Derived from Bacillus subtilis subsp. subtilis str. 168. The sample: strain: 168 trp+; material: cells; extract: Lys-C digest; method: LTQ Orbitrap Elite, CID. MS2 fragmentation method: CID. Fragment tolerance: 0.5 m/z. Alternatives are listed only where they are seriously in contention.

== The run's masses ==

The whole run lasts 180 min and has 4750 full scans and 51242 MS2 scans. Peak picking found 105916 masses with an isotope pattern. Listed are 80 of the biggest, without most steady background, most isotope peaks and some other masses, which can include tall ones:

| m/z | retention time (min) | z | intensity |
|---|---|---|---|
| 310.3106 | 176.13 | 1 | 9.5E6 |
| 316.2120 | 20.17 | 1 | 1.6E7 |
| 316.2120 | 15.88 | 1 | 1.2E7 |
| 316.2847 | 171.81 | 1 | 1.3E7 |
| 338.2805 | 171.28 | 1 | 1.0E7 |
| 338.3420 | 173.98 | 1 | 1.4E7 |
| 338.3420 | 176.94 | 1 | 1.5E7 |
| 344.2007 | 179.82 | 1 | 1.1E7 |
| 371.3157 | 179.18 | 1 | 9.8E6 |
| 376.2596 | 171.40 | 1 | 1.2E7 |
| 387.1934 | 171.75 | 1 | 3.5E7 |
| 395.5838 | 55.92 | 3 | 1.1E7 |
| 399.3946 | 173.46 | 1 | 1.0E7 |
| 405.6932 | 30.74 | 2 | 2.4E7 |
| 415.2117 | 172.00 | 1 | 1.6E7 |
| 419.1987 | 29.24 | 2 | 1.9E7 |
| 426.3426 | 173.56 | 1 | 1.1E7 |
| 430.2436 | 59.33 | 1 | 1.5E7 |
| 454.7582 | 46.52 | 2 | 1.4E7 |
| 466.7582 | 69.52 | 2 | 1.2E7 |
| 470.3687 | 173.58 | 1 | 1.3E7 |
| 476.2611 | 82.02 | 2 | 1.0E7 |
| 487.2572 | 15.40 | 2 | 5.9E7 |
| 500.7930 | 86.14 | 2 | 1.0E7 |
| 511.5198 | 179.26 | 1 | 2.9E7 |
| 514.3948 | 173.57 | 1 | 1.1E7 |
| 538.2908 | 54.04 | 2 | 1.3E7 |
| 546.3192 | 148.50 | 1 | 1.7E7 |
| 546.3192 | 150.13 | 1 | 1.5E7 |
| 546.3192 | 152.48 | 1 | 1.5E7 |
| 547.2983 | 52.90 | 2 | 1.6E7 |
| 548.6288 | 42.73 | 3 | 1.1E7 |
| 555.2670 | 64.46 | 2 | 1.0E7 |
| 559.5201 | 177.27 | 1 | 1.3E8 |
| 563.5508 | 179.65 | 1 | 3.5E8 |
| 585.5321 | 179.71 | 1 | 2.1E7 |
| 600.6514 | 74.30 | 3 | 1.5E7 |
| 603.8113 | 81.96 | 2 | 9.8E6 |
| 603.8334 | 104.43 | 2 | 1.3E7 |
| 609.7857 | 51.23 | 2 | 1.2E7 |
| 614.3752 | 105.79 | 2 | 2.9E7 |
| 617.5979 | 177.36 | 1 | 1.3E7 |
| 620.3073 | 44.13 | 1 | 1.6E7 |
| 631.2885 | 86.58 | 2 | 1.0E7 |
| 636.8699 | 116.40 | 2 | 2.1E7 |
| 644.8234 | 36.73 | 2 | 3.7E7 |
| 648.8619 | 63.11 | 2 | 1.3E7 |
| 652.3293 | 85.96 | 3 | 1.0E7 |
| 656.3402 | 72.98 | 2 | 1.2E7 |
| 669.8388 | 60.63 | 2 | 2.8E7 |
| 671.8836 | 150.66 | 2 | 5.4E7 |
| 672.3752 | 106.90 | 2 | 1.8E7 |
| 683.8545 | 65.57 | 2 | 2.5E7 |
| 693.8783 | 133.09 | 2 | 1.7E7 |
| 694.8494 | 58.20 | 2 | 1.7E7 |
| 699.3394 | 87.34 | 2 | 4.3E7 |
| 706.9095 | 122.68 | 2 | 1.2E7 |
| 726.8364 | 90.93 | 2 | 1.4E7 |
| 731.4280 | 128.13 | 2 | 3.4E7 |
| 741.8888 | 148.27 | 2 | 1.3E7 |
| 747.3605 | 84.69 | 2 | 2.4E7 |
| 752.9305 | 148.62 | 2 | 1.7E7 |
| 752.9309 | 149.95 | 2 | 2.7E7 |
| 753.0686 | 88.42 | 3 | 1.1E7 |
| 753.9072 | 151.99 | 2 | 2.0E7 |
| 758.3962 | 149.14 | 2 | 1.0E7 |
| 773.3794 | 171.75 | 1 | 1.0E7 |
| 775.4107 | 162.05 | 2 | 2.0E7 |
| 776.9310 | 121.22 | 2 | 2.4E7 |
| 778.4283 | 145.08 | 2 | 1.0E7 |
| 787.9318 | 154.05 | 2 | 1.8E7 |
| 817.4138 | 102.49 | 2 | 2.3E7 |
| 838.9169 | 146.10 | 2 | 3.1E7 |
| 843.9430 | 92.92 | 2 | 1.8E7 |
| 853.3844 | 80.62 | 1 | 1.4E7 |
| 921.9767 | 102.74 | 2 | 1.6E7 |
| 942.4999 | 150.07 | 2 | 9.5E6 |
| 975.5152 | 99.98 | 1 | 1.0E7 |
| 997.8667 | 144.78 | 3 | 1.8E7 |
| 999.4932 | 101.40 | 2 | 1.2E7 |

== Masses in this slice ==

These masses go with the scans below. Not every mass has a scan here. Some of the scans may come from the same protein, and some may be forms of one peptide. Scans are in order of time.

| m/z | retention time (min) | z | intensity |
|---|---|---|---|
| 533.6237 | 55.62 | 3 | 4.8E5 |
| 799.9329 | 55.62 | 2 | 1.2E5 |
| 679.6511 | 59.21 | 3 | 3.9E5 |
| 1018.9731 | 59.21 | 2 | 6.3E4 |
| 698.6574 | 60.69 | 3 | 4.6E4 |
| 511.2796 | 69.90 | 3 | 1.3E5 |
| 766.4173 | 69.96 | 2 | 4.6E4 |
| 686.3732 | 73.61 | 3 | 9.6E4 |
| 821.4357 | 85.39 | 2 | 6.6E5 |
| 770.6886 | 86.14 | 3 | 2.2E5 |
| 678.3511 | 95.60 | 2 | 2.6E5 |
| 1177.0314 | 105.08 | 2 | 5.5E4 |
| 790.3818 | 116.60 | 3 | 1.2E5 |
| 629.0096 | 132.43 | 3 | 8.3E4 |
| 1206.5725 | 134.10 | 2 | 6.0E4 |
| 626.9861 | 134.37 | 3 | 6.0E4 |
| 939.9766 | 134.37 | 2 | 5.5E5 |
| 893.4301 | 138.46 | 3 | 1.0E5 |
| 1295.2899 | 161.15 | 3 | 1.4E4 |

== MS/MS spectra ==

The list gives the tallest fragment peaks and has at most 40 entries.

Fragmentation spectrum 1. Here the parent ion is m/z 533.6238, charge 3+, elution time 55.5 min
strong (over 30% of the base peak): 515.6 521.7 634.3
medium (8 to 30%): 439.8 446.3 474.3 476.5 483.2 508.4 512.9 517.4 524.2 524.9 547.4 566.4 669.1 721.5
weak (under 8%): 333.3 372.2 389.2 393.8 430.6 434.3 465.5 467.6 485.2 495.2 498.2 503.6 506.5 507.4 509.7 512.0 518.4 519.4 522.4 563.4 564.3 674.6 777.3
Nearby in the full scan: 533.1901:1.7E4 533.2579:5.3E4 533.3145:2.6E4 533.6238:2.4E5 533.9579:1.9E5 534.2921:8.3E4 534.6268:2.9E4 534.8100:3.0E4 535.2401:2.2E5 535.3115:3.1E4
Explained peaks:
ion	m/z
y3	333.3
b7(2+)	389.2
b8(2+)	439.8
y4	446.3
b9-H2O(2+)	474.3
b9(2+)	483.2
b4	495.2
y10-H2O(2+)	508.4
y10(2+)	517.4
y5	547.4
b5	566.4
y6	634.3
y13-H2O(2+)	669.1
y7	721.5
b7	777.3
Sequence: MIHLAPNTSSTIVSK, probability 99%

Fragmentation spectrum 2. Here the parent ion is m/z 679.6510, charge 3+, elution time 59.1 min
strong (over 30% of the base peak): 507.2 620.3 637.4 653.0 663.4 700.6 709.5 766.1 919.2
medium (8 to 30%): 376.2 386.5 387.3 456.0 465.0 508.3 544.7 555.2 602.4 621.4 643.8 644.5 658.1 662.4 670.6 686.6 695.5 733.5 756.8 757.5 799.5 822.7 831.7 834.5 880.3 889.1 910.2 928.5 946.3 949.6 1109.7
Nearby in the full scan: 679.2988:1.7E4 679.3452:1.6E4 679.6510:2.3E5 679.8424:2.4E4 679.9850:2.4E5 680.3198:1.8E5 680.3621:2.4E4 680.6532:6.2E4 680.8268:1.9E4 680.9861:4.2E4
Explained peaks:
ion	m/z
y3	376.2
b9-H2O(2+)	456.0
b9(2+)	465.0
y4	507.2
y4 13C	508.3
b11(2+) or y5-H2O	602.4
y5	620.3
y5 13C	621.4
b12(2+)	653.0
b7	686.6
b13-H2O(2+)	700.6
b13(2+)	709.5
y6 or y12(2+)	733.5
b14(2+)	766.1
b8	799.5
b15-H2O(2+)	822.7
b15(2+)	831.7
y7	834.5
b16(2+)	889.1
y16-H2O(2+)	910.2
y16(2+)	919.2
b9	928.5
b17(2+)	946.3
y8	949.6
y9	1109.7
Sequence: AEGARSNIEC[+57.0215]DTLIMDNK, probability 99%

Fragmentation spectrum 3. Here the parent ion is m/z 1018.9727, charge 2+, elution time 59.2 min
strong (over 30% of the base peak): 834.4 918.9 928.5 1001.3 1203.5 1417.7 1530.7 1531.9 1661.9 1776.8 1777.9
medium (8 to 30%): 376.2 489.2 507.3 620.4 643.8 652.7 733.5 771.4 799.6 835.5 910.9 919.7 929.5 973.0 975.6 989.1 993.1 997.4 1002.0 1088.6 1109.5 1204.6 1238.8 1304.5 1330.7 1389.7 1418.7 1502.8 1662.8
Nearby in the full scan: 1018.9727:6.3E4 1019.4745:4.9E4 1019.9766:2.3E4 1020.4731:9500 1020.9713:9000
Same neutral mass as scan 2, in a different charge state and at about the same time. Shared peaks include scan 2's b8, b9, y3, y4, y5, y7, y9 and y16(2+).
Explained peaks:
ion	m/z
y3	376.2
y4-H2O	489.2
y4	507.3
y5	620.4
y6 or y12(2+)	733.5
a8	771.4
b8	799.6
y7	834.4
y7 13C	835.5
y16(2+)	918.9
b9	928.5
b9 13C	929.5
b10	1088.6
y9	1109.5
b11	1203.5
b11 13C	1204.6
y10	1238.8
b12	1304.5
a13	1389.7
b13	1417.7
b13 13C	1418.7
a14	1502.8
b14	1530.7
b14 13C	1531.9
b15	1661.9
b15 13C	1662.8
b16	1776.8
b16 13C	1777.9
Sequence: AEGARSNIEC[+57.0215]DTLIMDNK, probability 99%

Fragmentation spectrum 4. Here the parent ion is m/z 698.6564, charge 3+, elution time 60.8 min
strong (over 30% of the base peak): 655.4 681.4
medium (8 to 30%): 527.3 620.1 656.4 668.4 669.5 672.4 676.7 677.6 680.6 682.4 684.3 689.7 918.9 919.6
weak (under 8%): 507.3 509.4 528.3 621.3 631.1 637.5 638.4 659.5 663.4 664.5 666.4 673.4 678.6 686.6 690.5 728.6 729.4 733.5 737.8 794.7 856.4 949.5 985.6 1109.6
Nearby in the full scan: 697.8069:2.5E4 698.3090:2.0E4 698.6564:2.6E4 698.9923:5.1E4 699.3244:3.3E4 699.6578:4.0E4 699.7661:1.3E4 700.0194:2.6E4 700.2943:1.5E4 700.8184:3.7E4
Relative to scan 2, the neutral mass is about 57.02 Da heavier. The peaks in common include scan 2's y4, y8, y9 and y16(2+). Shifted by that mass, divided by the ion's charge: that scan's b8 to 856.4, b9 to 985.6, b12(2+) to 681.4, b13(2+) to 737.8.
Explained peaks:
ion	m/z
y4	507.3
y10(2+) or y5	620.1
b11(2+)	631.1
b12-H2O(2+)	672.4
y11(2+)	676.7
b12(2+)	681.4
b13(2+)	737.8
b8	856.4
y16(2+)	918.9
y8	949.5
b9	985.6
y9	1109.6
Sequence: [+57.0215]-AEGARSNIEC[+57.0215]DTLIMDNK, probability 70%

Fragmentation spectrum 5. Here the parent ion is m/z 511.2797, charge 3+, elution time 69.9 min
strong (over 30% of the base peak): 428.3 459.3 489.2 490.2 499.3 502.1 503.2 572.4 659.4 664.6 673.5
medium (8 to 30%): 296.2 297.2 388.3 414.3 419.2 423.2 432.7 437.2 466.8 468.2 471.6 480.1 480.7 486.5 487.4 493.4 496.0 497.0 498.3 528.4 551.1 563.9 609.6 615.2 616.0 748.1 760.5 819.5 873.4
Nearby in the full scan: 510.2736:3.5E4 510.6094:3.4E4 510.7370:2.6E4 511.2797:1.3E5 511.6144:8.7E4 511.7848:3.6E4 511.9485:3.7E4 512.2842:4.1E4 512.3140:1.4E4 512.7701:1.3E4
Explained peaks:
ion	m/z
y4	388.3
b9-H2O(2+) or y9-H2O(2+)	428.3
b9(2+) or y9(2+)	437.2
y5	459.3
b10(2+)	480.7
b6 or b11-H2O(2+)	528.4
b12-H2O(2+)	563.9
y6	572.4
y12(2+)	609.6
y7	659.4
y14(2+)	673.5
b8	760.5
b9	873.4
Sequence: GEGARGMTLSIALAGK, probability 99%

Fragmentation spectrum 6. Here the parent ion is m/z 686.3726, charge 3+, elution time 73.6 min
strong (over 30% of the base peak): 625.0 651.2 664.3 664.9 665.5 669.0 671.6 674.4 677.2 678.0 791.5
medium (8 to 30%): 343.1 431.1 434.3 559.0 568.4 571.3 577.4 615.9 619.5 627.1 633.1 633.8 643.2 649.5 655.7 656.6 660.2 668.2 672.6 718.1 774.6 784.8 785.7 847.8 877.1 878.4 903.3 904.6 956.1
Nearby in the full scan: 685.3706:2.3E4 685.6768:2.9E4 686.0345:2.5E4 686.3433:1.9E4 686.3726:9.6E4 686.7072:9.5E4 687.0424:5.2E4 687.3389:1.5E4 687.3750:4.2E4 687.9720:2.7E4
Explained peaks:
ion	m/z
y4	434.3
b11-H2O(2+)	568.4
b16(3+)	571.3
b11(2+)	577.4
b12-H2O(2+)	625.0
b12(2+)	633.8
b13-H2O(2+) or y6-H2O	674.4
y7	791.5
b8	878.4
y8	904.6
b18(2+)	956.1
Sequence: MIHLAPNTSSTIVSK[+43.0058]SISK, probability 35%

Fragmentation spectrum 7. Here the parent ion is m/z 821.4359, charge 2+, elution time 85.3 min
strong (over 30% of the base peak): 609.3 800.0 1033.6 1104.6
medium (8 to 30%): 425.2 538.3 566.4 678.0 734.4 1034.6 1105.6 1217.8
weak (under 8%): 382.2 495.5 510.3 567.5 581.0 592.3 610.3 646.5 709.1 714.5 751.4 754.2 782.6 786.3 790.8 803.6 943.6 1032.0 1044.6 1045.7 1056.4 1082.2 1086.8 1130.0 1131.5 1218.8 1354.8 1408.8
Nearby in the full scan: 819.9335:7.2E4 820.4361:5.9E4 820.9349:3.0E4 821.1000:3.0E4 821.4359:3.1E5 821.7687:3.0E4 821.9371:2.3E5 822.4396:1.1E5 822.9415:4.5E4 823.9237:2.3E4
Explained peaks:
ion	m/z
b3	425.2
a4	510.3
b4	538.3
b5	609.3
b5 13C	610.3
y13(2+)	678.0
y14(2+)	734.4
y10	1033.6
y10 13C	1034.6
y11-H2O	1086.8
y11	1104.6
y11 13C	1105.6
y12	1217.8
y12 13C	1218.8
y13	1354.8
b13	1408.8
Sequence: [+43.0058]-MIHLAPNTSSTIVSK, probability 40%

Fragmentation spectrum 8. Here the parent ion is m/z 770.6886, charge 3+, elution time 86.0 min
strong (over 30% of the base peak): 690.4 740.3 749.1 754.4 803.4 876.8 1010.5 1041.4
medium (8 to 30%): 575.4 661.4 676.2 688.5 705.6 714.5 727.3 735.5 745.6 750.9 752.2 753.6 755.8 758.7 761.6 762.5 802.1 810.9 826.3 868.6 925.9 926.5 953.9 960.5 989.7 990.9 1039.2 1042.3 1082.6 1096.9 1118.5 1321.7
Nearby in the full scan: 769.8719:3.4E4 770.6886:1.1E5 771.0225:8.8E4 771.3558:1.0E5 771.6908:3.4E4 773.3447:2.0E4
Explained peaks:
ion	m/z
y6	575.4
b11(2+)	661.4
y12(2+)	676.2
y7	690.4
b12-H2O(2+)	745.6
b12(2+)	754.4
b13-H2O(2+)	802.1
y8	803.4
b13(2+)	810.9
b14(2+)	868.6
b16(2+)	953.9
b8	960.5
y9	989.7
b17(2+)	1010.5
b18(2+)	1039.2
b19(2+)	1082.6
y10	1118.5
b11	1321.7
Sequence: RTVC[+57.0215]EENATMEWIDGNIGSK, probability 99%

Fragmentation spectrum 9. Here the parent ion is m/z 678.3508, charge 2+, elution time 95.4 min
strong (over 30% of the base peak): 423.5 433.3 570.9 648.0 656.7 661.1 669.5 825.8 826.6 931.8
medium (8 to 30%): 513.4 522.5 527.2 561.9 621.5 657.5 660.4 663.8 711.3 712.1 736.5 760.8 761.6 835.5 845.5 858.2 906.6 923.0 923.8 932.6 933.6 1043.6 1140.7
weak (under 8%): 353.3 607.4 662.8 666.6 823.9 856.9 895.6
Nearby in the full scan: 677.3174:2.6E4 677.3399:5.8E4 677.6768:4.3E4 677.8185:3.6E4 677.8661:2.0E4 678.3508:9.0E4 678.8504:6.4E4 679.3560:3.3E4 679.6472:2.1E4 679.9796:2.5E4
Explained peaks:
ion	m/z
y3	423.5
y9(2+)	522.5
y10(2+)	570.9
y5	607.4
y11(2+)	621.5
precursor-H2O(2+)	669.5
y6	736.5
y7	835.5
y8	906.6
y9	1043.6
y10	1140.7
Sequence: [+43.0058]-ATPHAVEALFEK, probability 80%

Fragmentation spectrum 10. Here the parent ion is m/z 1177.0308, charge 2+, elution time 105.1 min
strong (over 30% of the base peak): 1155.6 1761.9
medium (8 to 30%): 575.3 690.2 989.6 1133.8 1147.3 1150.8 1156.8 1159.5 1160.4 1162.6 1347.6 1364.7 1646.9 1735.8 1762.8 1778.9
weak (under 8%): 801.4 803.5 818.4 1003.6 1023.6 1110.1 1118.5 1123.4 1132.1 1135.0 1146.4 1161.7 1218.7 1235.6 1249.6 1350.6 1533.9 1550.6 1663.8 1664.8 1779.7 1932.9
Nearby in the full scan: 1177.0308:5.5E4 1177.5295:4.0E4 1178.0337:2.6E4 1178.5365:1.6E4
Explained peaks:
ion	m/z
y6	575.3
y7	690.2
b6-NH3	801.4
y8	803.5
b6	818.4
y9	989.6
b8	1003.6
y10	1118.5
b10-NH3	1218.7
b10	1235.6
y11	1249.6
b11-NH3	1347.6
y12	1350.6
b11	1364.7
b12-NH3	1533.9
b12	1550.6
y15-H2O or b13-NH3	1646.9
b13	1663.8
b14-NH3	1761.9
b14-NH3 13C	1762.8
b14	1778.9
b16-NH3	1932.9
Sequence: [+43.0058]-RTVC[+57.0215]EENATMEWIDGNIGSK, probability 35%

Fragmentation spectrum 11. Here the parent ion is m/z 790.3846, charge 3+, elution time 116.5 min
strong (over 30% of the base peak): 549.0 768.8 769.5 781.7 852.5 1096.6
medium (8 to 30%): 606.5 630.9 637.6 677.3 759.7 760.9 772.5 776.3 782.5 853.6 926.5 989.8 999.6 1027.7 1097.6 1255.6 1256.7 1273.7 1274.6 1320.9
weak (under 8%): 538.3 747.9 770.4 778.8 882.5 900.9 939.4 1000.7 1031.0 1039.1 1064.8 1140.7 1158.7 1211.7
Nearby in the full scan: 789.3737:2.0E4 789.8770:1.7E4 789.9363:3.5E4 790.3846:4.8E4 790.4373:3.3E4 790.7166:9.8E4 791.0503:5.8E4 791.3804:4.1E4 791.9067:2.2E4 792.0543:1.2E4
Explained peaks:
ion	m/z
y4	538.3
y10(2+)	549.0
y11(2+)	606.5
b12(2+)	637.6
b14(2+)	759.7
y14(2+)	769.5
b15-H2O(2+)	778.8
y8	852.5
y8 13C	853.6
y19(2+)	989.8
y9	999.6
y9 13C	1000.7
y20(2+)	1039.1
y10	1096.6
y10 13C	1097.6
b11-H2O	1140.7
b11	1158.7
y11	1211.7
b12-H2O	1255.6
b12-H2O 13C	1256.7
b12	1273.7
b12 13C	1274.6
Sequence: EYVTGSHGDVLDPFGGSIDIYK, probability 50% or EYVTGSHGDVIDPFGGSIDIYK, probability 50%

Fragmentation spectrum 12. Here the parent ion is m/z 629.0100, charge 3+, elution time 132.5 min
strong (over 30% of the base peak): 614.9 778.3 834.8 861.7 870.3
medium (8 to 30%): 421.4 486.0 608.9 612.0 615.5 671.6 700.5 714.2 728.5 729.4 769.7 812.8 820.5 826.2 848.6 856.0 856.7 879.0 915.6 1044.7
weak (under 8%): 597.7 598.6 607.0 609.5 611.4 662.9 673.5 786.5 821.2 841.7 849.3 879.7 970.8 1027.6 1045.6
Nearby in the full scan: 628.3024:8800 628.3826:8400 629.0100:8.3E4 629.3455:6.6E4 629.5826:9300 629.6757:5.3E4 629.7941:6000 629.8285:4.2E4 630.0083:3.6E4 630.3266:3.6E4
Explained peaks:
ion	m/z
y7(2+)	421.4
y8(2+)	486.0
y10(2+)	607.0
y5	615.5
y11(2+)	671.6
b5	673.5
b11(2+)	714.2
y6	728.5
y12(2+)	729.4
b12(2+)	778.3
b6	786.5
b13(2+)	834.8
y7	841.7
y14-H2O(2+)	848.6
b14(2+)	870.3
b7	915.6
y8	970.8
b8-NH3	1027.6
b8	1044.7
b8 13C	1045.6
Sequence: [+43.0058]-QTRDELEELLRQLAK, probability 55%

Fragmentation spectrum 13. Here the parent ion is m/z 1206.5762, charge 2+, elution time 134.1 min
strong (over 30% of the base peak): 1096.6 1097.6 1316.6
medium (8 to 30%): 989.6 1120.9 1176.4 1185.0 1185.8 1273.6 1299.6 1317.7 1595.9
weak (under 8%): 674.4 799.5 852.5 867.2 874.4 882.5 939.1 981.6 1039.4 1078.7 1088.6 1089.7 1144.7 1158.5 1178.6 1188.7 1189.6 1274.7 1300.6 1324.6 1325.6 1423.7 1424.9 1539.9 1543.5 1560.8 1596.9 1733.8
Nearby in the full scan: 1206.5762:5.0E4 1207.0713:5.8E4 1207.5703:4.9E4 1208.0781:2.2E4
Explained peaks:
ion	m/z
b7-H2O	799.5
y8	852.5
y16(2+)	867.2
b8	874.4
y18(2+)	939.1
y9-H2O	981.6
y19(2+) or b9	989.6
y10-H2O	1078.7
b10	1088.6
b10 13C	1089.7
y10	1096.6
y10 13C	1097.6
y21(2+)	1120.9
b12-NH3	1299.6
b12-NH3 13C	1300.6
b12	1316.6
b12 13C	1317.7
y12	1324.6
y12 13C	1325.6
y13	1423.7
y13 13C	1424.9
b14	1560.8
y15	1595.9
y15 13C	1596.9
a17	1733.8
Sequence: [+43.0058]-EYVTGSHGDVLDPFGGSIDIYK, probability 20% or [+43.0058]-EYVTGSHGDVIDPFGGSIDIYK, probability 20%

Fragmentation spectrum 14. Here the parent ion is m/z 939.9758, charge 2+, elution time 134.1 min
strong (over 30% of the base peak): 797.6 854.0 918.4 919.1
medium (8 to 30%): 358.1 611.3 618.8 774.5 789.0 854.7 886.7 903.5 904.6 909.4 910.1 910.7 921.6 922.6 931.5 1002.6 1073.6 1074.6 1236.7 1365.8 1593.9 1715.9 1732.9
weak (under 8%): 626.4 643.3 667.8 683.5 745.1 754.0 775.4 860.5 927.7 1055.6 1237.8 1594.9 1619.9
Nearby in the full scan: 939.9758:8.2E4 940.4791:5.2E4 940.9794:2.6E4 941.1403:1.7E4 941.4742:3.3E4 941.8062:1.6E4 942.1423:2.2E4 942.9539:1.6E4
Explained peaks:
ion	m/z
y5-NH3	626.4
b5	643.3
y11(2+)	683.5
b12(2+)	754.0
y6	774.5
y6 13C	775.4
y13(2+)	797.6
y14(2+)	854.0
b7-NH3	860.5
y7	903.5
y7 13C	904.6
y8	1002.6
y9-H2O	1055.6
y9	1073.6
y9 13C	1074.6
y10	1236.7
y10 13C	1237.8
y11	1365.8
y13	1593.9
y13 13C	1594.9
b13	1619.9
b14-NH3	1715.9
b14	1732.9
Sequence: [+43.0058]-ELPMEYAVEMNRLIK, probability 90%

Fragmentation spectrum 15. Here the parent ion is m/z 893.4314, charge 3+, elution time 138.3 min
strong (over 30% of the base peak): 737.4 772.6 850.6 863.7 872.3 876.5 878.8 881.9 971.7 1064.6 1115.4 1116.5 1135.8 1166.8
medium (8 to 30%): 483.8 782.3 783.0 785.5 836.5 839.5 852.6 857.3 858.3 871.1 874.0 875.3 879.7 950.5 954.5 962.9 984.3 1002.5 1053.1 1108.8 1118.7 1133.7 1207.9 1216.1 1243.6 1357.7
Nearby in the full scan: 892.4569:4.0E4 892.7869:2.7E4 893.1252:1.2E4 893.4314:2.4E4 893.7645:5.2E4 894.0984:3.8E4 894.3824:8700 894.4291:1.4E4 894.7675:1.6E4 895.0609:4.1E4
Explained peaks:
ion	m/z
y6	737.4
b12(2+)	772.6
b6-H2O or y13(2+)	782.3
y7	836.5
y8	950.5
b16-NH3(2+) or b16-H2O(2+)	962.9
b16(2+)	971.7
b8-H2O	984.3
b8	1002.5
b17(2+)	1053.1
y9	1064.6
b9	1115.4
b9 13C	1116.5
y10-NH3	1118.7
y10	1135.8
b19(2+)	1166.8
b20(2+)	1216.1
b10	1243.6
b11	1357.7
Sequence: [+43.0058]-GGYC[+57.0215]RYTTIQNWANNVYNLVTK, probability 60%

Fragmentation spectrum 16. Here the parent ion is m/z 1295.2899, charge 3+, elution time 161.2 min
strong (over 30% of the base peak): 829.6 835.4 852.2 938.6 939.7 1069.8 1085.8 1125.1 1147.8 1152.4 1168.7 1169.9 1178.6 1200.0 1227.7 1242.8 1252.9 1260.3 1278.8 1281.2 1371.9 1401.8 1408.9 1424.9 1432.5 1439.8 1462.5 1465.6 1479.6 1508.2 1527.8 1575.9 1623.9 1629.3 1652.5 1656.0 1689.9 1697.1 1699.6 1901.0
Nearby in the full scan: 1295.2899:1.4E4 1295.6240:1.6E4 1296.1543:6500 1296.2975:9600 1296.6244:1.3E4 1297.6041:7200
Explained peaks: no assignments
Sequence: no peptide assigned

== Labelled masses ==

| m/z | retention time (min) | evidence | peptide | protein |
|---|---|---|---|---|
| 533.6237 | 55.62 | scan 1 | MIHLAPNTSSTIVSK | sufB |
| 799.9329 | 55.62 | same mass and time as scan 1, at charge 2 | MIHLAPNTSSTIVSK | sufB |
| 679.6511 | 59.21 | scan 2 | AEGARSNIEC[+57.0215]DTLIMDNK | sufB |
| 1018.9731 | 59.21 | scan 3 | AEGARSNIEC[+57.0215]DTLIMDNK | sufB |
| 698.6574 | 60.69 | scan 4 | [+57.0215]-AEGARSNIEC[+57.0215]DTLIMDNK (uncertain) | sufB, if the peptide is right |
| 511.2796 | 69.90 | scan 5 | GEGARGMTLSIALAGK | sufB |
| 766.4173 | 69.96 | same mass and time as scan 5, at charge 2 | GEGARGMTLSIALAGK | sufB |
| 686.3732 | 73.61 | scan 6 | MIHLAPNTSSTIVSK[+43.0058]SISK (only a guess) | sufB, if the peptide is right |
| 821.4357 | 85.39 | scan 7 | [+43.0058]-MIHLAPNTSSTIVSK (only a guess) | sufB, if the peptide is right |
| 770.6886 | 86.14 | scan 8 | RTVC[+57.0215]EENATMEWIDGNIGSK | sufB |
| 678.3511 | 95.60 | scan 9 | [+43.0058]-ATPHAVEALFEK (uncertain) | ywlE, if the peptide is right |
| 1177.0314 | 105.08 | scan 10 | [+43.0058]-RTVC[+57.0215]EENATMEWIDGNIGSK (only a guess) | sufB, if the peptide is right |
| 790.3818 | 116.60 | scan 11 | EYVTGSHGDVLDPFGGSIDIYK (I or L uncertain) | ywlE |
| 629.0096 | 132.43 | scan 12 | [+43.0058]-QTRDELEELLRQLAK (uncertain) | ywlE, if the peptide is right |
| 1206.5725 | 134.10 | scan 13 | [+43.0058]-EYVTGSHGDVLDPFGGSIDIYK (only a guess) | ywlE, if the peptide is right |
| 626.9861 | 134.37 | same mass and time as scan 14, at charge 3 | [+43.0058]-ELPMEYAVEMNRLIK | sufB |
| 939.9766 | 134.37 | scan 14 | [+43.0058]-ELPMEYAVEMNRLIK | sufB |
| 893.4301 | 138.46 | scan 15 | [+43.0058]-GGYC[+57.0215]RYTTIQNWANNVYNLVTK (uncertain) | sufB, if the peptide is right |
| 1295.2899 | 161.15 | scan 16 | unlabelled | - |

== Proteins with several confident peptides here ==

- Scans 1, 2, 3, 5, 8 and 14: 5 peptides of Iron-sulfur cluster assembly protein SufB (sufB, O32162). These scans cover residues 275-294, 306-321, 331-345, 366-383 and 443-457 of its 465 residues. Scans 4, 6, 7, 10 and 15 may belong here too.